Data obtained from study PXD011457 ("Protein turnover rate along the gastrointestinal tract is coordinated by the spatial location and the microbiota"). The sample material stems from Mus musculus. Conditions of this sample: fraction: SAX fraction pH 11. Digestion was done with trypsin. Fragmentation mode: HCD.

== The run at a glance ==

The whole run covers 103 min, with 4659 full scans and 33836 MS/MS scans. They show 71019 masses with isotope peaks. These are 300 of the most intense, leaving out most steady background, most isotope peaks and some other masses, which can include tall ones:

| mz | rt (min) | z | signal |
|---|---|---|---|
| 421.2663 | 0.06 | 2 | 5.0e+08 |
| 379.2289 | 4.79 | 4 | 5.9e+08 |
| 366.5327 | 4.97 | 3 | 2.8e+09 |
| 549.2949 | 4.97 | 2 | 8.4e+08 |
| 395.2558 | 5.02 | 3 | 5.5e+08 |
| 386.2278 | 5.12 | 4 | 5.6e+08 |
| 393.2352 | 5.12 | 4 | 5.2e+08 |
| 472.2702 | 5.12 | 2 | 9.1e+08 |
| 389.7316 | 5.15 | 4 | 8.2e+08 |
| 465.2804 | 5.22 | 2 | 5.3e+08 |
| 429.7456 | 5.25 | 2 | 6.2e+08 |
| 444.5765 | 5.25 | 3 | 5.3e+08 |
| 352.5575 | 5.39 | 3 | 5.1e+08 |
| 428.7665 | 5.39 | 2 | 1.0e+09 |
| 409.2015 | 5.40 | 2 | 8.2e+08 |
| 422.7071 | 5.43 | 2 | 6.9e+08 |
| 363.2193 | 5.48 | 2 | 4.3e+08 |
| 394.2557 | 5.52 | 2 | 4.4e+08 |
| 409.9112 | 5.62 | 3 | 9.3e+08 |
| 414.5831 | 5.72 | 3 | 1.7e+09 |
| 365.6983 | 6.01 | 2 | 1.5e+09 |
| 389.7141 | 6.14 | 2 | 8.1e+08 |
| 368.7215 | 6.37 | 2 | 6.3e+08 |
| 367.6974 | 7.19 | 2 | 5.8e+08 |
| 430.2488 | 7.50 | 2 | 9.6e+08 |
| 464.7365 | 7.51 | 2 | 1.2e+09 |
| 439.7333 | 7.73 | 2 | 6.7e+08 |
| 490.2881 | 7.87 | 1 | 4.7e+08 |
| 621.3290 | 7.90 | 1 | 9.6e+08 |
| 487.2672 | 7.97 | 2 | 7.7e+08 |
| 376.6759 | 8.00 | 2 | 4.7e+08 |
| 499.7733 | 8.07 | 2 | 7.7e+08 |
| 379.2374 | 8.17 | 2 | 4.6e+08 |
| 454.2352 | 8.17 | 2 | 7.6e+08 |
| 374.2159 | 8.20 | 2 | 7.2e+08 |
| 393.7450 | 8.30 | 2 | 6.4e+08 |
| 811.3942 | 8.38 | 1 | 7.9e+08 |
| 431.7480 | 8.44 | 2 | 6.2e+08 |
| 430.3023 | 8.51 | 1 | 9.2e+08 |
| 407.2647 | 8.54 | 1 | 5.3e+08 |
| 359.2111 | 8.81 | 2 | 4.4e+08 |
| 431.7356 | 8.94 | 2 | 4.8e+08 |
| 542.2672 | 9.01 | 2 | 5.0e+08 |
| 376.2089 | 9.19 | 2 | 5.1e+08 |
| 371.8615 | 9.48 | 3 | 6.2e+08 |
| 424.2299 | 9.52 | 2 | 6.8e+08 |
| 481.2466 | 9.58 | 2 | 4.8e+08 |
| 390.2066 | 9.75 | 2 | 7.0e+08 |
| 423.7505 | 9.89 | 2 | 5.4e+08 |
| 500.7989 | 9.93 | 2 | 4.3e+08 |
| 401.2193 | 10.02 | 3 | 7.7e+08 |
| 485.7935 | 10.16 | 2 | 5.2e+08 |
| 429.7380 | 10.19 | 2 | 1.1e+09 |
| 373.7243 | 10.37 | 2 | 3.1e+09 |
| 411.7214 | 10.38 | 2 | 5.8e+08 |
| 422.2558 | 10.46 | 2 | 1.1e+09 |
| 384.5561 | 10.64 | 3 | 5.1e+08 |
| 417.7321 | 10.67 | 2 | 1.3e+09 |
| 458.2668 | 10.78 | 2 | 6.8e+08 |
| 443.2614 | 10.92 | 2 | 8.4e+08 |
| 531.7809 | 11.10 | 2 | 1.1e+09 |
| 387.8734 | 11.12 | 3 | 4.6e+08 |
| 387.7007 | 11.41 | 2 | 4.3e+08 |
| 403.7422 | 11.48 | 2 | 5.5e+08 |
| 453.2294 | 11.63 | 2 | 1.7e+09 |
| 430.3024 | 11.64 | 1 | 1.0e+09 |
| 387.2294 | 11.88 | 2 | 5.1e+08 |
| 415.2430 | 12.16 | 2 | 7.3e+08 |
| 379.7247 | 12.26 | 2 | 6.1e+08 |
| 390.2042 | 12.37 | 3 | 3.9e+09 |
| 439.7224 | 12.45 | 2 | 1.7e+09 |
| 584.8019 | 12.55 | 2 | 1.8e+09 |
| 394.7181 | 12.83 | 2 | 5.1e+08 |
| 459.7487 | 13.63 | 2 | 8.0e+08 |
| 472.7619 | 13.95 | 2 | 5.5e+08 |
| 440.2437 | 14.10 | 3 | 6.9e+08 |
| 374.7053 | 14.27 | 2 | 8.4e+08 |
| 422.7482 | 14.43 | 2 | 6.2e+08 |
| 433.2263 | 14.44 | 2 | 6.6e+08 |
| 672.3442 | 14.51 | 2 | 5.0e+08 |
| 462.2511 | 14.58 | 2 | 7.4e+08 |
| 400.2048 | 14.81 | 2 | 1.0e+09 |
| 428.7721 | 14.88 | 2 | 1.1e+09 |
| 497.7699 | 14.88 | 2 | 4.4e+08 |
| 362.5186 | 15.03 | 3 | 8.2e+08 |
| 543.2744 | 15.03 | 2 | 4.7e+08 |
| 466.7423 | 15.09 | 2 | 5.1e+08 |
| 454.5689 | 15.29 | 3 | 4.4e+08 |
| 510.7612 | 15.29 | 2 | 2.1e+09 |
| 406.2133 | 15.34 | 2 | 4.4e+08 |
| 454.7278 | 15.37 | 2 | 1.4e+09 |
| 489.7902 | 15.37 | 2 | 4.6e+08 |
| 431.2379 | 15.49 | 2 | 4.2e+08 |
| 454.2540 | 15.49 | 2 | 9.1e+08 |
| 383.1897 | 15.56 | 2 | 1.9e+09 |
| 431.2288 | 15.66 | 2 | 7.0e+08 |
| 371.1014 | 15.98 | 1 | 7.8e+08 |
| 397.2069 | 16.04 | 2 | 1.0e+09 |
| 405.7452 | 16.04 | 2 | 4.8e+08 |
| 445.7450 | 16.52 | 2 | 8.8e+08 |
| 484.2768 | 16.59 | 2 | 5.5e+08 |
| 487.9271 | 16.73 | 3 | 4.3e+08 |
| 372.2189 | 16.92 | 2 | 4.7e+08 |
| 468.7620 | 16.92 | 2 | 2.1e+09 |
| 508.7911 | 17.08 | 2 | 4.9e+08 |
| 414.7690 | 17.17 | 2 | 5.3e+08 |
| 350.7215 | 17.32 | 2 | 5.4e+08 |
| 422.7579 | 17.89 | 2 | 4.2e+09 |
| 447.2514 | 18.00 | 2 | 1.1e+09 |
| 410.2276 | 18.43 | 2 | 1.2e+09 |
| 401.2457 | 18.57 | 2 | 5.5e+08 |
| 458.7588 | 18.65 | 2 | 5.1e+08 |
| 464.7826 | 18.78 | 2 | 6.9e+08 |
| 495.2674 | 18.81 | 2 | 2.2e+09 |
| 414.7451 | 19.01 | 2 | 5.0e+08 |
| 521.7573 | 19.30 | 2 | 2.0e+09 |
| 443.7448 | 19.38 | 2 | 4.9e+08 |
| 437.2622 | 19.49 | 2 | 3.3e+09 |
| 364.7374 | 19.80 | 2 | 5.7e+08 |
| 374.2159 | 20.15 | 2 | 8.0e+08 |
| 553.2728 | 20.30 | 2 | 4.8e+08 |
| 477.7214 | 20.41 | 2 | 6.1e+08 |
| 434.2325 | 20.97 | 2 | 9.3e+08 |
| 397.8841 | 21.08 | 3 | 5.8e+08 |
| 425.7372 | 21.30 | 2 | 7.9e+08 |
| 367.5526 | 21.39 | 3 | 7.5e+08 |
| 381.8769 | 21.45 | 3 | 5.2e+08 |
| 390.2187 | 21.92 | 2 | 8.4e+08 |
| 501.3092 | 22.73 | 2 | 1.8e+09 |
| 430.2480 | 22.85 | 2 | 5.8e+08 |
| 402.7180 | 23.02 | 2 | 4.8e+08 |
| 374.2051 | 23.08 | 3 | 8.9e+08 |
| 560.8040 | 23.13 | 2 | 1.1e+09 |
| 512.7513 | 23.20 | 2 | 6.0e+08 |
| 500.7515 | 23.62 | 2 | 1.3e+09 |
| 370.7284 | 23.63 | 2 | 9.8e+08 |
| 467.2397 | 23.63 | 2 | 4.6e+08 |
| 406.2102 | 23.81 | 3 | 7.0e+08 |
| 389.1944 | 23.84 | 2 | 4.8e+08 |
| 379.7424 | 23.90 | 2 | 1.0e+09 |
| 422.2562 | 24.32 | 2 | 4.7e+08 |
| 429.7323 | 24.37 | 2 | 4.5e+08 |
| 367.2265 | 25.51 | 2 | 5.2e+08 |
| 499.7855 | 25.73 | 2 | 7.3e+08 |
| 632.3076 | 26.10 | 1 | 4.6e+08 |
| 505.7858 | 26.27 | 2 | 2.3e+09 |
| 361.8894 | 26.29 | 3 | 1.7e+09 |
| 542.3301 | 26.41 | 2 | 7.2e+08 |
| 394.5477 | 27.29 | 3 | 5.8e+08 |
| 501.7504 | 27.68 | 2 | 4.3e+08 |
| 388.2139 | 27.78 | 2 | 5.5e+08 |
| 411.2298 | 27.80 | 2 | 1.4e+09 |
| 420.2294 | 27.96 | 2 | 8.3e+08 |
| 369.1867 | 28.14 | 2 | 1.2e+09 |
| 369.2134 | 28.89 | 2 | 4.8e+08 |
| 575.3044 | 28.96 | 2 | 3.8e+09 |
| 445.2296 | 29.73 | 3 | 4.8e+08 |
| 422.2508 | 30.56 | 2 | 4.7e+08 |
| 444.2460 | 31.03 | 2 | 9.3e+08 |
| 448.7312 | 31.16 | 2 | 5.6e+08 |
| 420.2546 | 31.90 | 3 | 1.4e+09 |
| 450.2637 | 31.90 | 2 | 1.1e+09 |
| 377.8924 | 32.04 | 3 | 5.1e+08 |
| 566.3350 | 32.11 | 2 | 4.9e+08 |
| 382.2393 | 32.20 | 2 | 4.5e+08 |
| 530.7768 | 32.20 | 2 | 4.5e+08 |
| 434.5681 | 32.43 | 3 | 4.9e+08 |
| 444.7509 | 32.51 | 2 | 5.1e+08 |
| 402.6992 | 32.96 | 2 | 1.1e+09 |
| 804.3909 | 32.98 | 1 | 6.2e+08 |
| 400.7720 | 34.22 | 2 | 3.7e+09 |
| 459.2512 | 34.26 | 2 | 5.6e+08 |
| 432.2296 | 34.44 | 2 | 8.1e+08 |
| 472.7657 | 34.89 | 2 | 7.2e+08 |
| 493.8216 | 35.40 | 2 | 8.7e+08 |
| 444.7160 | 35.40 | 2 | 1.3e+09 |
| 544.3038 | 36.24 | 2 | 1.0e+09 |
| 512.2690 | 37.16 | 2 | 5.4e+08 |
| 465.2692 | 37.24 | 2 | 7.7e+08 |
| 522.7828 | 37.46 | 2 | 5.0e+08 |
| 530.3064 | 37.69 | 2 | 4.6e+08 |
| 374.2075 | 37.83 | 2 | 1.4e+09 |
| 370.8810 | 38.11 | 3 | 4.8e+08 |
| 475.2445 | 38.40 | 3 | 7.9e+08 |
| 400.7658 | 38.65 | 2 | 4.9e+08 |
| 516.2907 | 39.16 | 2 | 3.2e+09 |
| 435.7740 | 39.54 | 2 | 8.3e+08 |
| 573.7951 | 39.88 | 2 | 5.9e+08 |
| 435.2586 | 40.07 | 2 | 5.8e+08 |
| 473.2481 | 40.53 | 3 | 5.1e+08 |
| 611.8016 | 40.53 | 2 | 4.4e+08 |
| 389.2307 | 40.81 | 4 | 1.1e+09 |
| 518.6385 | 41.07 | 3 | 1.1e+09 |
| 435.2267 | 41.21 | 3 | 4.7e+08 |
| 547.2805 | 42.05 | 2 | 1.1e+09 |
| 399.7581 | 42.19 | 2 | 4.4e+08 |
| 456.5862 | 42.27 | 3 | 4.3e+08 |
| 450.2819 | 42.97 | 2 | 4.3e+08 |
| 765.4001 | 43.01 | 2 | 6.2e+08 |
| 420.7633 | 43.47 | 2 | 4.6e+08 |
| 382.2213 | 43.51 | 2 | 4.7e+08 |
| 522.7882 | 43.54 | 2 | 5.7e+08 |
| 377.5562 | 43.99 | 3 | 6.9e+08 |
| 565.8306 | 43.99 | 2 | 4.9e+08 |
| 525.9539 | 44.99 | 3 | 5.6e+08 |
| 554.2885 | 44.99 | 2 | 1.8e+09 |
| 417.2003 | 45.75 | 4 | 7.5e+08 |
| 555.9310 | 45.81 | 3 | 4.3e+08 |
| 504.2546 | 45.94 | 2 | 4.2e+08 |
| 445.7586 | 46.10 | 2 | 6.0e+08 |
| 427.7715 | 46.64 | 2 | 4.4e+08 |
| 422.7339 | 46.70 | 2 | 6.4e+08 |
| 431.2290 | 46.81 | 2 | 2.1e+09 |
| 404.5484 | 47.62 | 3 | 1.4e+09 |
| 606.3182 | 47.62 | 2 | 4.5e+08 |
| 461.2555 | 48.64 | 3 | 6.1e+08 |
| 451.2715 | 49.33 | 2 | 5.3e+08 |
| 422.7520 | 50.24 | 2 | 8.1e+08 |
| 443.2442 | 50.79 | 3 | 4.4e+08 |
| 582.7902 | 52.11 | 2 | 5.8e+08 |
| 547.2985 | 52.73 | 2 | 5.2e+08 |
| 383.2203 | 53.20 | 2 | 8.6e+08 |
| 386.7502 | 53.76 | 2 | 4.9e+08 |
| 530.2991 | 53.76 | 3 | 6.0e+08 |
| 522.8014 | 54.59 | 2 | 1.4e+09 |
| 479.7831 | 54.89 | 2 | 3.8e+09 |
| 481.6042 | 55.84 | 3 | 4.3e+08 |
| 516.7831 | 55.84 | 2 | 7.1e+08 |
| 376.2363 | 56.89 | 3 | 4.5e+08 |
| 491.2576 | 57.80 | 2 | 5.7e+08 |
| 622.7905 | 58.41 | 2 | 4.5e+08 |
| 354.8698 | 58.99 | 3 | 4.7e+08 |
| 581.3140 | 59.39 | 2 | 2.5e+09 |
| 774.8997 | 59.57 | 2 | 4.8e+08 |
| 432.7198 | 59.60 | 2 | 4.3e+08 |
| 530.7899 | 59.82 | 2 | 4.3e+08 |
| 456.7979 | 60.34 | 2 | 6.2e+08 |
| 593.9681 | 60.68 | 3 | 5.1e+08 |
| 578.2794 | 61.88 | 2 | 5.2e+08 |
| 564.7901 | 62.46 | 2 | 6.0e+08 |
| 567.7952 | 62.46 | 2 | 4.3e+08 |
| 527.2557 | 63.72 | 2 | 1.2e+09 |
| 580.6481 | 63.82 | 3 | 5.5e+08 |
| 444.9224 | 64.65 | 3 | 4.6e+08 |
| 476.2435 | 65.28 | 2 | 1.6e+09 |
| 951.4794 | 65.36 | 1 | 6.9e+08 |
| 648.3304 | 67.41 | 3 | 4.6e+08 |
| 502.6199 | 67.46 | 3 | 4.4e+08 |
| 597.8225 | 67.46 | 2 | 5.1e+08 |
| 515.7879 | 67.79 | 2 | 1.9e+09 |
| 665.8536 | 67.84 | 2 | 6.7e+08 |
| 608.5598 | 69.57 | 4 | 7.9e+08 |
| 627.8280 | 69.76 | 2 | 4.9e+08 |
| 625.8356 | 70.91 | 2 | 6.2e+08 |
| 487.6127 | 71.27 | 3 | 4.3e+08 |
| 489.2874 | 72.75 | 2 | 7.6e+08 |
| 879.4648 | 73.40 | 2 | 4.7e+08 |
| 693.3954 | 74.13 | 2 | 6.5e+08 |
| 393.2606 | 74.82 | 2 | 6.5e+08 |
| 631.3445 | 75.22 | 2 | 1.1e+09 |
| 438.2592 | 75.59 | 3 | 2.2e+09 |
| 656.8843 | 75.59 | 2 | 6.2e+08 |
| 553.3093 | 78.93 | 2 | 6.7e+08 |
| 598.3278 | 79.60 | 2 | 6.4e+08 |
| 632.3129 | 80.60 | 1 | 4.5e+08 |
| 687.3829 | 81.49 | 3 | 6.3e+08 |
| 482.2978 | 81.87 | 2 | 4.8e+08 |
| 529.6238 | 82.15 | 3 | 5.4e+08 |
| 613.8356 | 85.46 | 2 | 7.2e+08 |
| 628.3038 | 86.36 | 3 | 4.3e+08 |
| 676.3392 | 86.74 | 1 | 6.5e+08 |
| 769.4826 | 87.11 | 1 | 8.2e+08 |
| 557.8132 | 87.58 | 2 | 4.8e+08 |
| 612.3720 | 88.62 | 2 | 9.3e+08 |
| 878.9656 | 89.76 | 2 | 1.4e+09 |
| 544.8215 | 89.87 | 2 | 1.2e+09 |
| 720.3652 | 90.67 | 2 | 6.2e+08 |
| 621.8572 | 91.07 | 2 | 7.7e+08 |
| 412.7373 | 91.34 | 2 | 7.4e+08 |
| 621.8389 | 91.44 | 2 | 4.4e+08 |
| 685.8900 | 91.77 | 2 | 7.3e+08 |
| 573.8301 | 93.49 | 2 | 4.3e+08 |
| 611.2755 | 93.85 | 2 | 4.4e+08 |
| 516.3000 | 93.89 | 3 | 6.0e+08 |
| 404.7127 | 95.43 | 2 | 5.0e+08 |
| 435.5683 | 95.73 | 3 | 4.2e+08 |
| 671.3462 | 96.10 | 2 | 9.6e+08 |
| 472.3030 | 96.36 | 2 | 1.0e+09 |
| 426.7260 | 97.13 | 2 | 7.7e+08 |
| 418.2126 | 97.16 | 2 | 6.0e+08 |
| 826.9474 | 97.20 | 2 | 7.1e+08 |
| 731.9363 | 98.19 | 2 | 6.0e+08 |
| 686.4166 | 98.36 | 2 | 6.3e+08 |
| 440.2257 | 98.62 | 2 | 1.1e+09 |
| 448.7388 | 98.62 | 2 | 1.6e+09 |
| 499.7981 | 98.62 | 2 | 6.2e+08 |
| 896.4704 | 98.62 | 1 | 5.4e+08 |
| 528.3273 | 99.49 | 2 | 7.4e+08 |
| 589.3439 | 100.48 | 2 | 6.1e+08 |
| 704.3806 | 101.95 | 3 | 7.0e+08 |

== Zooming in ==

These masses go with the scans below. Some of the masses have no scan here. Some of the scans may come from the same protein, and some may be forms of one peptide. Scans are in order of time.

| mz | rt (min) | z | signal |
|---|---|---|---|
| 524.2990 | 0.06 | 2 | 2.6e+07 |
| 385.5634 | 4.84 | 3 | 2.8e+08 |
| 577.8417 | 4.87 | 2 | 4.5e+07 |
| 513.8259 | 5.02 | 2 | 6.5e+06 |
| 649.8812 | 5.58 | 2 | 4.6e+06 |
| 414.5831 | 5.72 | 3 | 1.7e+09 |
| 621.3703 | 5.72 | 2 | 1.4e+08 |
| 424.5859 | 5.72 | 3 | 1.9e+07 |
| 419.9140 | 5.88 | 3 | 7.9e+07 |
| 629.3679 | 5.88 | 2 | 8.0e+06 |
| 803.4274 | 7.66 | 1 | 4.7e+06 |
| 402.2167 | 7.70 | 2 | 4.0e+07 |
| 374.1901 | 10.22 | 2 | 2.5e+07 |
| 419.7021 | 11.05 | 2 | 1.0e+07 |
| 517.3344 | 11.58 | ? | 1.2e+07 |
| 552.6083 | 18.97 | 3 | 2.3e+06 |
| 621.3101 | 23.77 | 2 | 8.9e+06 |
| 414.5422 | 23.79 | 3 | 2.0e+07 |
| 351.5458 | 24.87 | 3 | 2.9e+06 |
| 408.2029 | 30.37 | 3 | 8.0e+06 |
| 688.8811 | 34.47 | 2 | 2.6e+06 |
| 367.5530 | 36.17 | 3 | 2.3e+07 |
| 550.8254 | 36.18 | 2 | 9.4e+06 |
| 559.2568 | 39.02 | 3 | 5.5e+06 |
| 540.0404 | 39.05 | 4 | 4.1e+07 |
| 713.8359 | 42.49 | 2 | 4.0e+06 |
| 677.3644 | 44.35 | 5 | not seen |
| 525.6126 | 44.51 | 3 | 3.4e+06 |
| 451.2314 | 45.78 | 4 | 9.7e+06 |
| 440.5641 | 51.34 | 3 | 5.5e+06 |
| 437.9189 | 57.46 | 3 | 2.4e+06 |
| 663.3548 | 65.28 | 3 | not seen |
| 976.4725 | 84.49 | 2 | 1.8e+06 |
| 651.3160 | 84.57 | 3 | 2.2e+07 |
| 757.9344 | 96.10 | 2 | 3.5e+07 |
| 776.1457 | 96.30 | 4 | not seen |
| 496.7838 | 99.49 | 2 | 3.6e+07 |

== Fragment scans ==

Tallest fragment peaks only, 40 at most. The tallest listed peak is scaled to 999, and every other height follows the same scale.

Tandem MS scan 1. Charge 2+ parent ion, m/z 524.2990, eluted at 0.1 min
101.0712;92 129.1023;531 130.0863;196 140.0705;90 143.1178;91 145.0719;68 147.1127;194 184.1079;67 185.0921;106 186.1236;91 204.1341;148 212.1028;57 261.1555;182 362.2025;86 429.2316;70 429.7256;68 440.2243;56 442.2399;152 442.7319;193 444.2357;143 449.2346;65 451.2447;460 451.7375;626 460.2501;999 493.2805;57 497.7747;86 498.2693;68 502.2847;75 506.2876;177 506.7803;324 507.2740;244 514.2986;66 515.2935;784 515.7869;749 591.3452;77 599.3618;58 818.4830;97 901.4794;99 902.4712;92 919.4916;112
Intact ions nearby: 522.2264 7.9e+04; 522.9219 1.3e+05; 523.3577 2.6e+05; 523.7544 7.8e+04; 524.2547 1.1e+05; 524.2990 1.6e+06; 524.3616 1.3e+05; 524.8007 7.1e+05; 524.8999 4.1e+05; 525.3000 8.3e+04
Rank 1: QTARK[Methyl]STGGK, 0.90
Peak identities: y1 147.1127 | y2 204.1341 | y3 261.1555 | y4 362.2025 | y5 449.2346 | y6 591.3452 | y8 818.4830 | b5 599.3618 | b9 901.4794 | b9(2+) 451.2447 | y1-H2O 129.1023 | y1-NH3 130.0863 | y2-H2O 186.1236 | b2-H2O 212.1028 | b4-NH3 440.2243 | b9-H2O(2+) 442.2399 | b9-NH3(2+) 442.7319 | a1 101.0712 | precursor-H2O(2+) 515.2935 | precursor-NH3(2+) 515.7869

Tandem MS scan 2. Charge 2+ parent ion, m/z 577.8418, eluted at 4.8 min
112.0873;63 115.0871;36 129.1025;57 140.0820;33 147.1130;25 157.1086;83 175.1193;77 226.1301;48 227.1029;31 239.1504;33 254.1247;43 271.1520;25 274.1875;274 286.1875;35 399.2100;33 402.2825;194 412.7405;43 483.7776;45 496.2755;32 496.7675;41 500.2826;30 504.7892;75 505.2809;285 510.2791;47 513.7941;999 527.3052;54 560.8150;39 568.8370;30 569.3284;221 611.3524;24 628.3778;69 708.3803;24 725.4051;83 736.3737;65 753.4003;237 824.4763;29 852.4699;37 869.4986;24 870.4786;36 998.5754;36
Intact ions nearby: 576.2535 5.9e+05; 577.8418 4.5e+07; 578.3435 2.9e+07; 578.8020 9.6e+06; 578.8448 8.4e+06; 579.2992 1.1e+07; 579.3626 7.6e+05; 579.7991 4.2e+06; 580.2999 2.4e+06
Rank 1: RNQKPEVRK, 0.99
Peak identities: y1 147.1130 | y3 402.2825 | y5 628.3778 | y8 998.5754 | b2 271.1520 | b3 399.2100 | b4 527.3052 | b6 753.4003 | b7 852.4699 | b8(2+) 504.7892 | y1-H2O 129.1025 | y2-NH3 286.1875 | y5-NH3 611.3524 | b2-NH3 254.1247 | b4-NH3 510.2791 | b6-NH3 736.3737 | b8-NH3(2+) 496.2755 | a6 725.4051 | a7 824.4763 | precursor-H2O(2+) 568.8370 | precursor-NH3(2+) 569.3284 | immonium R-NH3 112.0873

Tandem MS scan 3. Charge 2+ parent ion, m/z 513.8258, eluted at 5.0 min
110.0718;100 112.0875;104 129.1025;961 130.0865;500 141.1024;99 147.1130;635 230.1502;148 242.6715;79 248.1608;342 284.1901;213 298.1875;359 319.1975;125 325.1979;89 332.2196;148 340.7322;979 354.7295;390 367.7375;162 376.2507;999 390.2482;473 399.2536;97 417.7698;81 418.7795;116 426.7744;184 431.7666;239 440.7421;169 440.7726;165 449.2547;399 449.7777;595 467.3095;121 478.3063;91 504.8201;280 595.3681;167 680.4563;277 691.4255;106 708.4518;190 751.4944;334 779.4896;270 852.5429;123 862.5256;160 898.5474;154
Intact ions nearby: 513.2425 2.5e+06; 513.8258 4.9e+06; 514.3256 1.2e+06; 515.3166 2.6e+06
Rank 1: APRK[Methyl]QLATK, 0.85
Peak identities: y1 147.1130 | y2 248.1608 | y3 319.1975 | y8(2+) 478.3063 | b3 325.1979 | b4 467.3095 | b5 595.3681 | b5(2+) 298.1875 | b6 708.4518 | b6(2+) 354.7295 | b7 779.4896 | b7(2+) 390.2482 | b8(2+) 440.7726 | y1-H2O 129.1025 | y1-NH3 130.0865 | y2-H2O 230.1502 | b6-NH3 691.4255 | b8-H2O 862.5256 | b8-H2O(2+) 431.7666 | a2 141.1024 | a6 680.4563 | a7 751.4944 | precursor-H2O(2+) 504.8201 | immonium R-NH3 112.0875

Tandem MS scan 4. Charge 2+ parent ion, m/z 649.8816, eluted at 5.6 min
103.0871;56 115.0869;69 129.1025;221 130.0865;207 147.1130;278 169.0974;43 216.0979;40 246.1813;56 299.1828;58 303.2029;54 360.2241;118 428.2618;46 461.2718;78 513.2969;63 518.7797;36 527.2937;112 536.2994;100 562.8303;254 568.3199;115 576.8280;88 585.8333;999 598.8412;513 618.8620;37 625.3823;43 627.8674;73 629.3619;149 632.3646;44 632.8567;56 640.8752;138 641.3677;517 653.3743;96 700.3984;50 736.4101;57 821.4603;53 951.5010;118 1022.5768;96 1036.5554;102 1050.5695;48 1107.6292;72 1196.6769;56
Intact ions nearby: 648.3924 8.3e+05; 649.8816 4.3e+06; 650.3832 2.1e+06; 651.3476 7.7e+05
Rank 1: [Carbamidomethyl]-VARKSAPATGGVK, 0.65
Peak identities: y1 147.1130 | y2 246.1813 | y3 303.2029 | y4 360.2241 | y5 461.2718 | y7 629.3619 | y8 700.3984 | b11(2+) 527.2937 | b12(2+) 576.8280 | y1-NH3 130.0865 | y12-H2O(2+) 562.8303 | b6-NH3 653.3743 | b8-NH3 821.4603 | b11-NH3 1036.5554 | b11-NH3(2+) 518.7797 | b12-NH3(2+) 568.3199 | a1 129.1025 | precursor-H2O(2+) 640.8752 | precursor-NH3(2+) 641.3677 | int. AP 169.0974 | int. TGG 216.0979

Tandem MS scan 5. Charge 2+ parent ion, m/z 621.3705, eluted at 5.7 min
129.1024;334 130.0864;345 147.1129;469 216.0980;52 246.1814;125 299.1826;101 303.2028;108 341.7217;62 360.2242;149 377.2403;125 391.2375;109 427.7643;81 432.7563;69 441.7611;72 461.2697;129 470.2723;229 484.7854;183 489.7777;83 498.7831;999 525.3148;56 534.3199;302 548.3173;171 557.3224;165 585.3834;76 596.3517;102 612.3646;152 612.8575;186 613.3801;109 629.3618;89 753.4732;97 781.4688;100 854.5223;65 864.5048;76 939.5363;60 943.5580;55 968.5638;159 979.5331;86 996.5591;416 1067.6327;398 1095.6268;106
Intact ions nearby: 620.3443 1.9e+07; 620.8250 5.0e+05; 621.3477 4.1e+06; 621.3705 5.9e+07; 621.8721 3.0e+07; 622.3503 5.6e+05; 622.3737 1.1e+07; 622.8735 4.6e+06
Rank 1: VARKSAPATGGVK, 0.99
Peak identities: y1 147.1129 | y2 246.1814 | y3 303.2028 | y4 360.2242 | y5 461.2697 | y7 629.3618 | b6 613.3801 | b8 781.4688 | b8(2+) 391.2375 | b9(2+) 441.7611 | b10 939.5363 | b10(2+) 470.2723 | b11 996.5591 | b11(2+) 498.7831 | b12 1095.6268 | b12(2+) 548.3173 | y1-H2O 129.1024 | y1-NH3 130.0864 | b5-NH3 525.3148 | b6-NH3 596.3517 | b9-H2O 864.5048 | b9-H2O(2+) 432.7563 | b11-NH3 979.5331 | b11-H2O(2+) 489.7777 | a6 585.3834 | a8 753.4732 | a11 968.5638 | a12 1067.6327 | precursor-H2O(2+) 612.3646 | precursor-NH3(2+) 612.8575 | int. TGG 216.0980

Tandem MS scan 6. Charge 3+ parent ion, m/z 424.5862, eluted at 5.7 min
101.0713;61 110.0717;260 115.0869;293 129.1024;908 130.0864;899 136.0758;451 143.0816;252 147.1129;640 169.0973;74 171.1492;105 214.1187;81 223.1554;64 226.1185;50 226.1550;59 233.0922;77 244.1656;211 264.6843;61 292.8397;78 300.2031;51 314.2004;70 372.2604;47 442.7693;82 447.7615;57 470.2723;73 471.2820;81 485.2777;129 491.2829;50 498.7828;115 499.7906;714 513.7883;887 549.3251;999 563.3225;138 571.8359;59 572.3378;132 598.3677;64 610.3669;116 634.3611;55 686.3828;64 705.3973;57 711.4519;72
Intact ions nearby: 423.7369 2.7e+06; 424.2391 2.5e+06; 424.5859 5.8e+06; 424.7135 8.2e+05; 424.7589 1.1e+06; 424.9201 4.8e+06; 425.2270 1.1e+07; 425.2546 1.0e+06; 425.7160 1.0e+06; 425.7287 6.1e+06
Rank 1: AARK[Trimethyl]SAPSTGGVK, 0.35
Peak identities: y1 147.1129 | b2 143.0816 | b6(2+) 314.2004 | b10(2+) 485.2777 | b11(2+) 513.7883 | b12(2+) 563.3225 | y1-H2O 129.1024 | y1-NH3 130.0864 | b6-NH3 610.3669 | b9-H2O(2+) 447.7615 | a2 115.0869 | int. GGV 214.1187

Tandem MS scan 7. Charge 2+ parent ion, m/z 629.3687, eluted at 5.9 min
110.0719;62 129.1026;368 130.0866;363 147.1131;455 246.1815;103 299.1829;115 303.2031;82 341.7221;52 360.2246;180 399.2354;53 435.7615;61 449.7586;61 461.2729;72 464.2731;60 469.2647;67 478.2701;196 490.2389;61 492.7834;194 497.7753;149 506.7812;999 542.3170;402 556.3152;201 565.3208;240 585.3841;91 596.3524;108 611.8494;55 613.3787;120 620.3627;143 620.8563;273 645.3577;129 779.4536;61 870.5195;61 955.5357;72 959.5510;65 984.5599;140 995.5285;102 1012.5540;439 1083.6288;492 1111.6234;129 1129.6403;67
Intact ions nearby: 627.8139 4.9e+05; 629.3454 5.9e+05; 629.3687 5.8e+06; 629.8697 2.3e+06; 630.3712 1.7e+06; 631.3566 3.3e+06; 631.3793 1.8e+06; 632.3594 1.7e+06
Rank 1: AARK[Dimethyl]SAPSTGGVK, 0.85
Peak identities: y1 147.1131 | y2 246.1815 | y3 303.2031 | y4 360.2246 | y5 461.2729 | y7 645.3577 | y10 959.5510 | b3 299.1829 | b6 613.3787 | b8(2+) 399.2354 | b9(2+) 449.7586 | b10 955.5357 | b10(2+) 478.2701 | b11 1012.5540 | b11(2+) 506.7812 | b12 1111.6234 | b12(2+) 556.3152 | y1-H2O 129.1026 | y1-NH3 130.0866 | b6-NH3 596.3524 | b8-H2O 779.4536 | b10-H2O(2+) 469.2647 | b11-NH3 995.5285 | b11-H2O(2+) 497.7753 | a6 585.3841 | a11 984.5599 | a12 1083.6288 | precursor-H2O(2+) 620.3627 | precursor-NH3(2+) 620.8563

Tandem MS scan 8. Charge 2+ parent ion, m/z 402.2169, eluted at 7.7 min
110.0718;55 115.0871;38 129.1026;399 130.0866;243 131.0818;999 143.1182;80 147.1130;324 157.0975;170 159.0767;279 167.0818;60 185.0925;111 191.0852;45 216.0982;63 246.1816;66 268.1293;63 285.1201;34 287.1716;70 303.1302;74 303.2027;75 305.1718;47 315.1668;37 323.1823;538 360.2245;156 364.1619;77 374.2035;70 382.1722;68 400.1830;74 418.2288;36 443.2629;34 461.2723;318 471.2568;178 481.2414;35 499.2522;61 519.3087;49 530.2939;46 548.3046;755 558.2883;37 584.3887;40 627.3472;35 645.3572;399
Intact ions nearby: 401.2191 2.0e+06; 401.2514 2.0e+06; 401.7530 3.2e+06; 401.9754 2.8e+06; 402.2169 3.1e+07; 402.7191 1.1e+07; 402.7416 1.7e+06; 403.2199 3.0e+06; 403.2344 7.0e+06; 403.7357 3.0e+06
Relative to scan 7, the neutral mass is about 454.30 Da lighter. Recurring here: scan 7's y1, y2, y3, y4, y5 and y7. Moved by the same mass: scan 7's b6 to 159.0767 (b2 here).
Rank 1: SAPSTGGVK, 0.99
Peak identities: y1 147.1130 | y2 246.1816 | y3 303.2027 | y4 360.2245 | y5 461.2723 | y6 548.3046 | y7 645.3572 | y7(2+) 323.1823 | b2 159.0767 | y1-H2O 129.1026 | y1-NH3 130.0866 | y5-H2O 443.2629 | y6-H2O 530.2939 | y7-H2O 627.3472 | a2 131.0818 | int. GV 157.0975 | int. PS-H2O 167.0818 | int. PS 185.0925 | int. TGG 216.0982 | int. STGG 303.1302 | int. TGGV 315.1668 | int. PSTGG 400.1830 | int. PSTGGV 499.2522

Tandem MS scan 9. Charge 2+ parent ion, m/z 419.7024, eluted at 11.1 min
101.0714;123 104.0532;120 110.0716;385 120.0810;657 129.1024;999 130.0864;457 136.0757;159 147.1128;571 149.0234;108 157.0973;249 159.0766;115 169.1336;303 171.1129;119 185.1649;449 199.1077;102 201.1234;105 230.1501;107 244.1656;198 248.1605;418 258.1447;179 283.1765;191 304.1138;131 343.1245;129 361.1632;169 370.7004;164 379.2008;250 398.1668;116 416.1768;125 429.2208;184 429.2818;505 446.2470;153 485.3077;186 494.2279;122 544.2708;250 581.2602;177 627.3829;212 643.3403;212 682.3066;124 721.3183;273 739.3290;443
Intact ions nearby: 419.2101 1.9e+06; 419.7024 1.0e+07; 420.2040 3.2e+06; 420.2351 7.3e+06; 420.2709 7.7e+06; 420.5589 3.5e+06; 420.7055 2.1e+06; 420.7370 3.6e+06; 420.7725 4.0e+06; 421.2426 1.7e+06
Rank 1: VGTSDMTK, 0.99
Peak identities: y1 147.1128 | y2 248.1605 | y3 379.2008 | y4 494.2279 | y5 581.2602 | y6 682.3066 | y7 739.3290 | b2 157.0973 | b3 258.1447 | y1-NH3 130.0864 | y7-H2O 721.3183 | y7-H2O(2+) 361.1632 | a2 129.1024 | a3 230.1501 | int. GT 159.0766 | int. TSD 304.1138 | immonium M 104.0532

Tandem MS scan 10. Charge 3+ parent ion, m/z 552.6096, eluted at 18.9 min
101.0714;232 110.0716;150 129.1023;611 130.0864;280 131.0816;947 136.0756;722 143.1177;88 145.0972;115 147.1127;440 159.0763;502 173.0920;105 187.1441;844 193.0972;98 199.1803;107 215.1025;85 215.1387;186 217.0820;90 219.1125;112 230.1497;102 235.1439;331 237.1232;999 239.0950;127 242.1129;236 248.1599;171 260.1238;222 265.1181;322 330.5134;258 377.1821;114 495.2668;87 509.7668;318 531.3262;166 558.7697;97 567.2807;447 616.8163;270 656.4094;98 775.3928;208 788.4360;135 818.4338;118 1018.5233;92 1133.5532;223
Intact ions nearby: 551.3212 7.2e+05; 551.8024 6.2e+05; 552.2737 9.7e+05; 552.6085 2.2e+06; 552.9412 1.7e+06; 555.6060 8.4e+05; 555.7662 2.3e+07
Rank 1: not identified

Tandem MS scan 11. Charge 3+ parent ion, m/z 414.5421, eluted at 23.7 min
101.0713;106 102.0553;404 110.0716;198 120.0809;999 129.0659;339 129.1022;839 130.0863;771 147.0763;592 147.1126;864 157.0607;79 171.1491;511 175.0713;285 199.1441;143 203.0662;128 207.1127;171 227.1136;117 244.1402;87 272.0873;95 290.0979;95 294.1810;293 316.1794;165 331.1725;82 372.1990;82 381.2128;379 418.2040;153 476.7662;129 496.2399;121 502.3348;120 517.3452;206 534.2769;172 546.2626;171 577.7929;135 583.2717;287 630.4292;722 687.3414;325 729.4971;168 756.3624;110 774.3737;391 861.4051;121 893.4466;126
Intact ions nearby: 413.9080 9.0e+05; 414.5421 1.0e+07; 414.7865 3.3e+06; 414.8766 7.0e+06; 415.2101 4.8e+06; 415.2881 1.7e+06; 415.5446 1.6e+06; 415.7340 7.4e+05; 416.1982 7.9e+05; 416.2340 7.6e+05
Rank 1: SSSRQLSDSFK, 0.99
Peak identities: y1 147.1126 | y2 294.1810 | y3 381.2128 | y4 496.2399 | y5 583.2717 | y9(2+) 534.2769 | y10(2+) 577.7929 | b2 175.0713 | b4 418.2040 | b5 546.2626 | b8 861.4051 | y1-H2O 129.1022 | y1-NH3 130.0863 | b2-H2O 157.0607 | a2 147.0763 | int. SD 203.0662 | int. SR 244.1402 | int. SDS-H2O 272.0873 | int. SDS 290.0979 | int. SSR 331.1725 | int. SRQ 372.1990 | immonium Q 101.0713 | immonium F 120.0809

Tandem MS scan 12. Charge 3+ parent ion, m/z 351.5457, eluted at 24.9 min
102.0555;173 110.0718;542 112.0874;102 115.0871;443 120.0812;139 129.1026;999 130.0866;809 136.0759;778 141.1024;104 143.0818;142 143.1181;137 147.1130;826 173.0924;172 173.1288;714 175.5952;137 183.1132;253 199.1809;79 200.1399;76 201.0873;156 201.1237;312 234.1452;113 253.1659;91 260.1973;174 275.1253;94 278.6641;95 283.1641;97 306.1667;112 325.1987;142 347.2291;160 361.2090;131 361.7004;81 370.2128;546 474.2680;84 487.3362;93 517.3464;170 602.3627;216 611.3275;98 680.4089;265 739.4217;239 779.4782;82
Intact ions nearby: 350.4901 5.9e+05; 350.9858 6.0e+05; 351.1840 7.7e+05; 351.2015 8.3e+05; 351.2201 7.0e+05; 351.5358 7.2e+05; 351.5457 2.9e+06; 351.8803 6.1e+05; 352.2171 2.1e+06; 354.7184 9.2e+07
Rank 1: LSIHDRALK, 0.99
Peak identities: y1 147.1130 | y2 260.1973 | y4 487.3362 | y5 602.3627 | y6 739.4217 | y6(2+) 370.2128 | b2 201.1237 | b6(2+) 361.7004 | y1-H2O 129.1026 | y1-NH3 130.0866 | y6-H2O(2+) 361.2090 | b2-H2O 183.1132 | a2 173.1288 | immonium H 110.0718 | immonium R-NH3 112.0874

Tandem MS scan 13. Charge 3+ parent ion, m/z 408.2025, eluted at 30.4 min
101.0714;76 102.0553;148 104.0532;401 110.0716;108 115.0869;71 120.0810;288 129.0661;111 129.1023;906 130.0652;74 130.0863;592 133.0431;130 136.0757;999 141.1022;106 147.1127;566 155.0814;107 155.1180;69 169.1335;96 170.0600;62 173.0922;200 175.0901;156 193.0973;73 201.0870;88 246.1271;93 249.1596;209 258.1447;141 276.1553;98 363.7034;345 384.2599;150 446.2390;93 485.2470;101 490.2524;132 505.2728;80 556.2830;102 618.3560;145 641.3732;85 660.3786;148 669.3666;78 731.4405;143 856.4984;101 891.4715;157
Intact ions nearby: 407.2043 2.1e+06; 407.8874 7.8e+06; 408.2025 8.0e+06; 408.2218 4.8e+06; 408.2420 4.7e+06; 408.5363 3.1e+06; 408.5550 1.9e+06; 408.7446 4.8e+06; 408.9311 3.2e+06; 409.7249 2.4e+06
Rank 1: MAEC[Carbamidomethyl]LIRSDK, 0.99
Peak identities: y1 147.1127 | y3(2+) 175.0901 | y4 505.2728 | y5 618.3560 | y6 731.4405 | y7 891.4715 | y7(2+) 446.2390 | y1-H2O 129.1023 | y1-NH3 130.0863 | immonium E 102.0553 | immonium M 104.0532 | immonium C(cam) 133.0431

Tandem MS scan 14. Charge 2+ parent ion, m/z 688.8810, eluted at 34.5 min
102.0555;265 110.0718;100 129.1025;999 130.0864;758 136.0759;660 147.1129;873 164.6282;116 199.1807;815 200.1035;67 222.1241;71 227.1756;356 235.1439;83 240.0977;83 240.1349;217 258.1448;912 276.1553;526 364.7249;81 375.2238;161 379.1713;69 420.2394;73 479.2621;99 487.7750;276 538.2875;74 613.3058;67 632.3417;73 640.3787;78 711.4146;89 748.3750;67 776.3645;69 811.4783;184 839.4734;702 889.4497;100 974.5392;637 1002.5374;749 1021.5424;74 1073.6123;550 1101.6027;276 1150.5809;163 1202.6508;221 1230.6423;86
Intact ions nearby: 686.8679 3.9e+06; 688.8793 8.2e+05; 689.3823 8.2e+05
Rank 1: LLEQRAQYVEK, 0.99
Peak identities: y1 147.1129 | y2 276.1553 | y3 375.2238 | y4 538.2875 | y8 1021.5424 | y9 1150.5809 | y10(2+) 632.3417 | b2 227.1756 | b5 640.3787 | b6 711.4146 | b7 839.4734 | b7(2+) 420.2394 | b8 1002.5374 | b9 1101.6027 | b10 1230.6423 | y1-H2O 129.1025 | y1-NH3 130.0864 | y2-H2O 258.1448 | a2 199.1807 | a7 811.4783 | a8 974.5392 | a9 1073.6123 | a10 1202.6508 | int. AQ 200.1035 | immonium E 102.0555 | immonium Y 136.0759

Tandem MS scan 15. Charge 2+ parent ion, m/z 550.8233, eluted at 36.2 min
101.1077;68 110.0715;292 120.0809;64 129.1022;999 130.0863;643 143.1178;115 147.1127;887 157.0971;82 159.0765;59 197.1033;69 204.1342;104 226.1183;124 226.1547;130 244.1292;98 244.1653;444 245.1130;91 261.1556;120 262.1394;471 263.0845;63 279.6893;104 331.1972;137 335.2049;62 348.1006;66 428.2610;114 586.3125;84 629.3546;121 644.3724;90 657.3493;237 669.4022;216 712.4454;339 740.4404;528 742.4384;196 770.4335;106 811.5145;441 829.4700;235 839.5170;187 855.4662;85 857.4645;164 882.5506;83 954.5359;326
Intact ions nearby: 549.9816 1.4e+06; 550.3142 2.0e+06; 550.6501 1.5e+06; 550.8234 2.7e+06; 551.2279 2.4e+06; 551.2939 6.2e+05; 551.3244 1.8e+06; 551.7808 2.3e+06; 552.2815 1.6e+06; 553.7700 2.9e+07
Rank 1: TGLRLQAVDK, 0.99
Peak identities: y1 147.1127 | y2 262.1394 | b2 159.0765 | b4 428.2610 | b6 669.4022 | b6(2+) 335.2049 | b7 740.4404 | b9 954.5359 | y1-H2O 129.1022 | y1-NH3 130.0863 | y2-H2O 244.1292 | y2-NH3 245.1130 | a3 244.1653 | a7 712.4454 | immonium K 101.1077

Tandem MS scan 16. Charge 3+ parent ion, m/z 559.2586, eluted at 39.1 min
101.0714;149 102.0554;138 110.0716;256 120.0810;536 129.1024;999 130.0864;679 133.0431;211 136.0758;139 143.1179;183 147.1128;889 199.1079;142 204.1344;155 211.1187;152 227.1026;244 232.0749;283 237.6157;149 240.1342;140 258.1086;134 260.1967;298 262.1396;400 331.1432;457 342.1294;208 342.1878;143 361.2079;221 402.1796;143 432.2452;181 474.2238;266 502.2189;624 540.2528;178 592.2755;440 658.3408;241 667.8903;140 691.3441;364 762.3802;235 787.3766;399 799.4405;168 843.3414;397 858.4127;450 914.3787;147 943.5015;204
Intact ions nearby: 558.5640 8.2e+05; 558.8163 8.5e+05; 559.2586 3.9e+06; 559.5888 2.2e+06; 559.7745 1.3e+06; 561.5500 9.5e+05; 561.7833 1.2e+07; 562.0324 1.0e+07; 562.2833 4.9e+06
Rank 1: ARNC[Carbamidomethyl]PEDAAVC[Carbamidomethyl]AVDK, 0.99
Peak identities: y1 147.1128 | y2 262.1396 | y3 361.2079 | y4 432.2452 | y5 592.2755 | y6 691.3441 | y7 762.3802 | b3 342.1878 | b4 502.2189 | b7 843.3414 | b8 914.3787 | y1-H2O 129.1024 | y1-NH3 130.0864 | b2-NH3 211.1187 | a4 474.2238 | int. PE-CO 199.1079 | int. PE 227.1026 | int. C[Carbamidomethyl]A 232.0749 | int. DAA 258.1086 | int. AVC[Carbamidomethyl] 331.1432 | int. PED 342.1294 | int. AAVC[Carbamidomethyl] 402.1796 | immonium E 102.0554 | immonium C(cam) 133.0431

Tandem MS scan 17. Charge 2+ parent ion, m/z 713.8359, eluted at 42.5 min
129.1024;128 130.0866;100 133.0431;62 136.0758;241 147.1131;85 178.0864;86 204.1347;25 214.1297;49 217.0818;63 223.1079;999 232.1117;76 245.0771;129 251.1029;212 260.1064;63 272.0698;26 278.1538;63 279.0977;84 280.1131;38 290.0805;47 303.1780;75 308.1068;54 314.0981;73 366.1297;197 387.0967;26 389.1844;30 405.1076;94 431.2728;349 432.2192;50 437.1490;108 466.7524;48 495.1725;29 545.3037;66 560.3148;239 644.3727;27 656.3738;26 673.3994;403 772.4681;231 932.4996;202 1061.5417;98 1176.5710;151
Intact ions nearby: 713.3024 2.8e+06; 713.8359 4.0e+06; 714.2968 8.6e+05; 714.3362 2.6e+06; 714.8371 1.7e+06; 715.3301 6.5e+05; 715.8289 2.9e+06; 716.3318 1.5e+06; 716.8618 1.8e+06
Rank 1: SYDEC[Carbamidomethyl]VLEGRAK, 0.99
Peak identities: y1 147.1131 | y4 431.2728 | y5 560.3148 | y6 673.3994 | y7 772.4681 | y8 932.4996 | y8(2+) 466.7524 | y9 1061.5417 | y10 1176.5710 | b2 251.1029 | b3 366.1297 | b4 495.1725 | y1-H2O 129.1024 | y1-NH3 130.0866 | y6-NH3 656.3738 | a2 223.1079 | int. GR 214.1297 | int. DE-CO 217.0818 | int. C[Carbamidomethyl]V-CO 232.1117 | int. DE 245.0771 | int. C[Carbamidomethyl]V 260.1064 | int. EC[Carbamidomethyl]-H2O 272.0698 | int. YD 279.0977 | int. EC[Carbamidomethyl] 290.0805 | int. DEC[Carbamidomethyl]-H2O 387.0967 | int. DEC[Carbamidomethyl] 405.1076 | immonium C(cam) 133.0431 | immonium Y 136.0758

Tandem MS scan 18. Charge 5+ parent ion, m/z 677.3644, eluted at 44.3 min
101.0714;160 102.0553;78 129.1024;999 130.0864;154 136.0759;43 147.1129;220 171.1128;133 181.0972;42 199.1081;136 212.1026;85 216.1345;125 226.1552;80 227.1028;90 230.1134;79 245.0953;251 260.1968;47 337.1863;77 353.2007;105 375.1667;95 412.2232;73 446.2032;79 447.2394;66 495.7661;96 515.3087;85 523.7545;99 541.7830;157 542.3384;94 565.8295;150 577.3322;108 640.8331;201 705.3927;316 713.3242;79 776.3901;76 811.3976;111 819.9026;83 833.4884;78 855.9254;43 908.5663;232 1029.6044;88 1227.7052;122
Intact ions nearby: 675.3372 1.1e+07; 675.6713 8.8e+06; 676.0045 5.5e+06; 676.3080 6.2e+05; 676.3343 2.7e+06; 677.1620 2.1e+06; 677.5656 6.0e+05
Rank 1: KPETEAARAQPTPSSSATQSKPTPVKPNYALK as its M+2 isotope, 0.90
Peak identities: y1 147.1129 | y2 260.1968 | y6 705.3927 | y6(2+) 353.2007 | y7 833.4884 | y9 1029.6044 | y9(2+) 515.3087 | y10(2+) 565.8295 | y11 1227.7052 | b2 226.1552 | b10(2+) 541.7830 | b12(2+) 640.8331 | b15(2+) 776.3901 | b16(2+) 819.9026 | y1-H2O 129.1024 | y1-NH3 130.0864 | b3-H2O 337.1863 | b16-NH3(2+) 811.3976 | int. PT-CO 171.1128 | int. PT-H2O 181.0972 | int. PT 199.1081 | int. PN 212.1026 | int. SK 216.1345 | int. PE 227.1028 | int. TQ 230.1134 | int. PNY 375.1667 | int. PNYA 446.2032 | immonium Q 101.0714 | immonium E 102.0553 | immonium Y 136.0759

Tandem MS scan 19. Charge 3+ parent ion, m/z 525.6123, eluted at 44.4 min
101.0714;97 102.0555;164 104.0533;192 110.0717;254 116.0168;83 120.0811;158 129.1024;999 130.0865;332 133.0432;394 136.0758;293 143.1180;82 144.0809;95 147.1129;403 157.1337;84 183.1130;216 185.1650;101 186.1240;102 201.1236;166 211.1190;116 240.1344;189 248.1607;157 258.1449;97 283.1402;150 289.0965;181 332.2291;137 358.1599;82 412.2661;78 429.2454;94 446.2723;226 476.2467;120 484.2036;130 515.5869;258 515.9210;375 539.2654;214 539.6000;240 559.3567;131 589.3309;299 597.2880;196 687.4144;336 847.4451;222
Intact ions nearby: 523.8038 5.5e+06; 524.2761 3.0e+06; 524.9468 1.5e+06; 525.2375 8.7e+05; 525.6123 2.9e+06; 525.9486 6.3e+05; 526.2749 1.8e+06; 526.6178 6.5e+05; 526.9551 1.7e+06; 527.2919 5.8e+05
Rank 1: EKEDLLC[Carbamidomethyl]GAINGKK, 0.99
Peak identities: y1 147.1129 | y3 332.2291 | y4 446.2723 | y5 559.3567 | y7 687.4144 | y8 847.4451 | b2 258.1449 | y1-H2O 129.1024 | y1-NH3 130.0865 | y4-NH3 429.2454 | b2-H2O 240.1344 | b4-H2O 484.2036 | b5-H2O 597.2880 | a1 102.0555 | int. C[Carbamidomethyl]GA 289.0965 | int. EDL 358.1599 | immonium C(cam) 133.0432

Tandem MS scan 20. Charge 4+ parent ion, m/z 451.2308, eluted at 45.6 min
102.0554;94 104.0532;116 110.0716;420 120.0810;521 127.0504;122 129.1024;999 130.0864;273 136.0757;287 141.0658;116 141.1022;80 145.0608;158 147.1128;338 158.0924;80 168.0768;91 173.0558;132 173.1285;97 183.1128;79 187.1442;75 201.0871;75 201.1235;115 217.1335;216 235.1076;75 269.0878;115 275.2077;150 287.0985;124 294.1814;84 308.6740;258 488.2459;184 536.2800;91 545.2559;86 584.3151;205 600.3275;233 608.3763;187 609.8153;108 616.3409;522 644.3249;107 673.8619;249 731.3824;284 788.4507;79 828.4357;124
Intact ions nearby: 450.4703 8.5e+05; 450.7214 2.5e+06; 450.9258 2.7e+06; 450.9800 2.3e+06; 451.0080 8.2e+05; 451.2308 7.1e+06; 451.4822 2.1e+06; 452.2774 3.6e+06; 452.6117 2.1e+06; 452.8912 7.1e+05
Rank 1: no confident match

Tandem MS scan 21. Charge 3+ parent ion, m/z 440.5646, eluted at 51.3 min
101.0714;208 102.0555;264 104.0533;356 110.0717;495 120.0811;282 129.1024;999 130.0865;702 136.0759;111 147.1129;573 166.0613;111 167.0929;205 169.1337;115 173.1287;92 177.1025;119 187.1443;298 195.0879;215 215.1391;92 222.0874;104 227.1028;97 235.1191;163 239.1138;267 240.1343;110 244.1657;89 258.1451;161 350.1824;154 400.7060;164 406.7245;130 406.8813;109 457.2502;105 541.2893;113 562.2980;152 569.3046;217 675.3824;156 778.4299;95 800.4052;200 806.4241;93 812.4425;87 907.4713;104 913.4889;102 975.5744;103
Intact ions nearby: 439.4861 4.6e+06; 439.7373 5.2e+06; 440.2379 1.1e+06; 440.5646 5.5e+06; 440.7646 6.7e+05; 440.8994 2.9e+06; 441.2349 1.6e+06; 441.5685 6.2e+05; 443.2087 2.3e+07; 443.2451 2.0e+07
Rank 1: THYRLELMEK, 0.90
Peak identities: y1 147.1129 | y8(2+) 541.2893 | y9(3+) 406.8813 | b2 239.1138 | b6 800.4052 | b6(2+) 400.7060 | b7 913.4889 | b7(2+) 457.2502 | y1-H2O 129.1024 | y1-NH3 130.0865 | y2-H2O 258.1451 | int. YRLE 562.2980 | immonium E 102.0555 | immonium M 104.0533 | immonium H 110.0717 | immonium Y 136.0759

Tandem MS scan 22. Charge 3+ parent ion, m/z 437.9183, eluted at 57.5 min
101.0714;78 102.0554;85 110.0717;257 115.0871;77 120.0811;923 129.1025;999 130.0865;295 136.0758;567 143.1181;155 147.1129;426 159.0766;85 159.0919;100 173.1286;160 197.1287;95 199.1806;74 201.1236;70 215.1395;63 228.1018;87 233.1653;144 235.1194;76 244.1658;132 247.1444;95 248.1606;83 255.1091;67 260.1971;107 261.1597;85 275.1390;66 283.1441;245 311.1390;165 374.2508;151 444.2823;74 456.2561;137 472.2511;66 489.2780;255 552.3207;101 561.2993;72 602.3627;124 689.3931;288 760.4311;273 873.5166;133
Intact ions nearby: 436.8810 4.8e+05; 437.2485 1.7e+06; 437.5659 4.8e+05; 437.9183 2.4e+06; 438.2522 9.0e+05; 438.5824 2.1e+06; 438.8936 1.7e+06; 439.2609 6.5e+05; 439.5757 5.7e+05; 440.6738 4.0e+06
Rank 1: KYFLASLDRAK, 0.99
Peak identities: y1 147.1129 | y3 374.2508 | y4 489.2780 | y5 602.3627 | y6 689.3931 | y7 760.4311 | y8 873.5166 | b4 552.3207 | y1-H2O 129.1025 | y1-NH3 130.0865 | y2-NH3 201.1236 | y4-NH3 472.2511 | b2-NH3 275.1390 | int. AS 159.0766 | int. FL-CO 233.1653 | int. FL 261.1597 | int. YF-CO 283.1441 | int. YF 311.1390 | int. LDRA 456.2561 | immonium F 120.0811 | immonium Y 136.0758

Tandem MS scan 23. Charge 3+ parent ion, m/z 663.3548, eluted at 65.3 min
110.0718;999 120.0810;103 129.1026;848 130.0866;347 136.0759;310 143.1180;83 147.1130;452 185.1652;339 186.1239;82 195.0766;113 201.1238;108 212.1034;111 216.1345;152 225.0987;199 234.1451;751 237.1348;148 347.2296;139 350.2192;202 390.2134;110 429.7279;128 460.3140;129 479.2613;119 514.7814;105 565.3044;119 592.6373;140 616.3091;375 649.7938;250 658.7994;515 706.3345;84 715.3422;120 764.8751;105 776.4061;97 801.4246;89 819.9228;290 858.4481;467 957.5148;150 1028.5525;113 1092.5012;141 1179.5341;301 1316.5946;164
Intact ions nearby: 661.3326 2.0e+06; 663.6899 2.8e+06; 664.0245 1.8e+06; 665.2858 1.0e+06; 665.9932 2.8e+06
Rank 1: IVHSSMTRAVETTDIISK, 0.90
Peak identities: y1 147.1130 | y2 234.1451 | y3 347.2296 | y4 460.3140 | y14(2+) 776.4061 | y15(2+) 819.9228 | y16(3+) 592.6373 | b3 350.2192 | b14(2+) 764.8751 | y1-H2O 129.1026 | y1-NH3 130.0866 | y2-H2O 216.1345 | a2 185.1652 | int. IS 201.1238 | int. HS 225.0987 | int. VH 237.1348 | immonium H 110.0718

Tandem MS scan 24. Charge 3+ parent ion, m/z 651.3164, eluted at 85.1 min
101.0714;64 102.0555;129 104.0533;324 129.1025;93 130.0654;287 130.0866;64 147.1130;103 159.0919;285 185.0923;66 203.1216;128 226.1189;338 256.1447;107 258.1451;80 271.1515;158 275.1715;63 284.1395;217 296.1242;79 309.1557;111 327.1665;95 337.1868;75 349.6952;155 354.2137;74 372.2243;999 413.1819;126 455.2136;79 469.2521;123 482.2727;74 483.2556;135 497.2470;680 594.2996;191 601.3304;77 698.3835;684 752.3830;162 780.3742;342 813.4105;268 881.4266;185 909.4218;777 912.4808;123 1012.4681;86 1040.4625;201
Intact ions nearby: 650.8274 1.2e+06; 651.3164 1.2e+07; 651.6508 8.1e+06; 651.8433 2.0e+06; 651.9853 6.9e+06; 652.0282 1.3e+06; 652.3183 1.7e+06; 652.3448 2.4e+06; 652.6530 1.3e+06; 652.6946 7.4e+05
Rank 1: RNPEPWEMVDPTQPQK, 0.99
Peak identities: y1 147.1130 | y2 275.1715 | y3 372.2243 | y5 601.3304 | y6 698.3835 | y6(2+) 349.6952 | y7 813.4105 | y8 912.4808 | b2 271.1515 | b4 497.2470 | b5 594.2996 | b6 780.3742 | b7 909.4218 | b7(2+) 455.2136 | b8 1040.4625 | y1-H2O 129.1025 | y1-NH3 130.0866 | y2-NH3 258.1451 | y3-H2O 354.2137 | y4-H2O 482.2727 | y4-NH3 483.2556 | a4 469.2521 | a6 752.3830 | a7 881.4266 | a8 1012.4681 | int. QP 226.1189 | int. PW-CO 256.1447 | int. PW 284.1395 | int. PTQ-H2O 309.1557 | int. PTQ 327.1665 | int. EPW 413.1819 | immonium Q 101.0714 | immonium E 102.0555 | immonium M 104.0533 | immonium W 159.0919

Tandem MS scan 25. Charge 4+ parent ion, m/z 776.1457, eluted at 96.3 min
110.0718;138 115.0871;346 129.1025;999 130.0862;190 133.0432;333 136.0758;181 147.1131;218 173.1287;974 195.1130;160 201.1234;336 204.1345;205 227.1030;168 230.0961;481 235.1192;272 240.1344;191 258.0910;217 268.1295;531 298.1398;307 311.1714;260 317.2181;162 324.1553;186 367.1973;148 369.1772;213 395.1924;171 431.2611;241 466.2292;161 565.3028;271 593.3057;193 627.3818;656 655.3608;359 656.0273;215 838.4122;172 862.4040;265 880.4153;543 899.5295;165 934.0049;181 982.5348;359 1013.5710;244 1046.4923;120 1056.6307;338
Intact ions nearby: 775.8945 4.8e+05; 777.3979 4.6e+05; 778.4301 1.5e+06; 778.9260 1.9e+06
Rank 1: SLSPHAGTEPC[Carbamidomethyl]PPEAAVC[Carbamidomethyl]LLNGSKPVNLGK as its M+1 isotope, 0.90
Peak identities: y1 147.1131 | y2 204.1345 | y3 317.2181 | y4 431.2611 | y6 627.3818 | y9 899.5295 | y10 1013.5710 | y18(2+) 934.0049 | y19(2+) 982.5348 | y19(3+) 655.3608 | b2 201.1234 | b6 593.3057 | b9 880.4153 | y1-H2O 129.1025 | y1-NH3 130.0862 | b4-H2O 367.1973 | b9-H2O 862.4040 | a2 173.1287 | int. PP 195.1130 | int. EP 227.1030 | int. PC[Carbamidomethyl]-CO 230.0961 | int. PH 235.1192 | int. PC[Carbamidomethyl] 258.0910 | int. PEA 298.1398 | int. PVN 311.1714 | int. PPE 324.1553 | int. PEAA 369.1772 | int. PPEA 395.1924 | int. PPEAA 466.2292 | immonium H 110.0718 | immonium C(cam) 133.0432

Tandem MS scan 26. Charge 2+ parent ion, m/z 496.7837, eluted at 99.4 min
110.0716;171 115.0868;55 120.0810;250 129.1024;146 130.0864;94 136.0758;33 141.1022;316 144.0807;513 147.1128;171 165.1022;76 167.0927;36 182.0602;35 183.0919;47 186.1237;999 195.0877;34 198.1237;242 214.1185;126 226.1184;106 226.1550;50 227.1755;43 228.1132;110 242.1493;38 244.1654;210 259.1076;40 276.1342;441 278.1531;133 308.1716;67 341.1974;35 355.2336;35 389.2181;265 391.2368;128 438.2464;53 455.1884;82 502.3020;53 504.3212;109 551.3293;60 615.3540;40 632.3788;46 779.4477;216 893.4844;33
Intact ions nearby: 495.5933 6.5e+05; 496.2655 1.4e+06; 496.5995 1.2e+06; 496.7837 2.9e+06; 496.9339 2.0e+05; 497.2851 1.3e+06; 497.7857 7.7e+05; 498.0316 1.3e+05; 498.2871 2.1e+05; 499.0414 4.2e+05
Rank 1: [Carbamidomethyl]-GVFQILMK, 0.70
Peak identities: y1 147.1128 | y2 278.1531 | y3 391.2368 | y4 504.3212 | y5 632.3788 | y6 779.4477 | b2 214.1185 | y1-H2O 129.1024 | y1-NH3 130.0864 | y5-NH3 615.3540 | a2 186.1237 | int. IL 227.1755 | int. QI 242.1493 | int. FQ 276.1342 | int. QIL 355.2336 | int. FQI 389.2181 | int. FQIL 502.3020 | immonium F 120.0810

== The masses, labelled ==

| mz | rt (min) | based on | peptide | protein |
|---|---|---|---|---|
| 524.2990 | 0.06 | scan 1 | QTARK[Methyl]STGGK | H3-3a (or a close relative) |
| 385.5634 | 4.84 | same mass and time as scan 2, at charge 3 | RNQKPEVRK | Rpl24 |
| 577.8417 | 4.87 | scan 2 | RNQKPEVRK | Rpl24 |
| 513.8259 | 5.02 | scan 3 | APRK[Methyl]QLATK | H3-3a (or a close relative) |
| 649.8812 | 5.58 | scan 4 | [Carbamidomethyl]-VARKSAPATGGVK (uncertain) | a variant or close relative of H3-3a, if the peptide is right |
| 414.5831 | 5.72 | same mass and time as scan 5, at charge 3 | VARKSAPATGGVK | a variant or close relative of H3-3a |
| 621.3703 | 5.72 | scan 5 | VARKSAPATGGVK | a variant or close relative of H3-3a |
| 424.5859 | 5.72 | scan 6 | AARK[Trimethyl]SAPSTGGVK (only a guess) | H3-3a, if the peptide is right |
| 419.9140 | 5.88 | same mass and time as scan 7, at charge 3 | AARK[Dimethyl]SAPSTGGVK | H3-3a |
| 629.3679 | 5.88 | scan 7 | AARK[Dimethyl]SAPSTGGVK | H3-3a |
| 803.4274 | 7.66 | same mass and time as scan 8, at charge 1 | SAPSTGGVK | H3-3a (or a close relative) |
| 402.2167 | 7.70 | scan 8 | SAPSTGGVK | H3-3a (or a close relative) |
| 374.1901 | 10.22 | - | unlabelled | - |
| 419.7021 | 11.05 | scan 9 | VGTSDMTK | Igf2r |
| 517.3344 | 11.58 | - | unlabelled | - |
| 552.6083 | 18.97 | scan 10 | unlabelled | - |
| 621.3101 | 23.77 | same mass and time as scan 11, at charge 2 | SSSRQLSDSFK | Ssrp1 |
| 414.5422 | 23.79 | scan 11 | SSSRQLSDSFK | Ssrp1 |
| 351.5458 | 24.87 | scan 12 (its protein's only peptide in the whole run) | LSIHDRALK | Atp9b (rests on one peptide) |
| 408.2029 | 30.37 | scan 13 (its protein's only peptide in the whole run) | MAEC[Carbamidomethyl]LIRSDK | Rigi (rests on one peptide) |
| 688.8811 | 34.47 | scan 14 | LLEQRAQYVEK | Ctr9 |
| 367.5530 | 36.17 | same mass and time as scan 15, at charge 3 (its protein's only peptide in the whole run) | TGLRLQAVDK | Sdcbp2 (rests on one peptide) |
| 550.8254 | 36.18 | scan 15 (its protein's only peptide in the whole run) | TGLRLQAVDK | Sdcbp2 (rests on one peptide) |
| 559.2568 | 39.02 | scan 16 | ARNC[Carbamidomethyl]PEDAAVC[Carbamidomethyl]AVDK | Igf2r |
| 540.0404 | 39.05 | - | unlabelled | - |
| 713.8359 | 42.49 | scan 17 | SYDEC[Carbamidomethyl]VLEGRAK | Igf2r |
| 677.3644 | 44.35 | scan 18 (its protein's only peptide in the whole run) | KPETEAARAQPTPSSSATQSKPTPVKPNYALK as its M+2 isotope | Wdr5 (rests on one peptide) |
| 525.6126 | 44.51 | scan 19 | EKEDLLC[Carbamidomethyl]GAINGKK | Igf2r |
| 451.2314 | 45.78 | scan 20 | unlabelled | - |
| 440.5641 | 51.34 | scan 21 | THYRLELMEK | Ssrp1 |
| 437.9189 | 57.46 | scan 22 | KYFLASLDRAK | Ctr9 |
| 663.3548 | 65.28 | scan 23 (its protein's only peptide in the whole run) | IVHSSMTRAVETTDIISK | Pgam5 (rests on one peptide) |
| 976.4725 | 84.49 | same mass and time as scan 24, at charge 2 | RNPEPWEMVDPTQPQK | Nmes1 |
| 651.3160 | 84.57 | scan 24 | RNPEPWEMVDPTQPQK | Nmes1 |
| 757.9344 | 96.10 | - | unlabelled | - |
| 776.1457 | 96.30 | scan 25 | SLSPHAGTEPC[Carbamidomethyl]PPEAAVC[Carbamidomethyl]LLNGSKPVNLGK as its M+1 isotope | Igf2r |
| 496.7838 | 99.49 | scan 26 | [Carbamidomethyl]-GVFQILMK (uncertain) | Nmes1, if the peptide is right |

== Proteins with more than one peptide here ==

- Scans 1, 3, 5, 7 and 8: 5 peptides of Histone H3.3 (H3-3a, P84244) or of its close relatives. Scans 4 and 6 may belong here too.
- Scans 9, 16, 17, 19 and 25: 5 peptides of Cation-independent mannose-6-phosphate receptor (Igf2r, Q07113). These scans cover residues 464-477, 522-536, 1403-1432, 1906-1917 and 2200-2207 of its 2483 residues.
- Scans 11 and 21: 2 peptides of FACT complex subunit SSRP1 (Ssrp1, Q08943). These scans cover residues 91-100 and 651-661 of its 708 residues.
- Scans 14 and 22: 2 peptides of RNA polymerase-associated protein CTR9 homolog (Ctr9, Q62018). These scans cover residues 472-482 and 874-884 of its 1173 residues.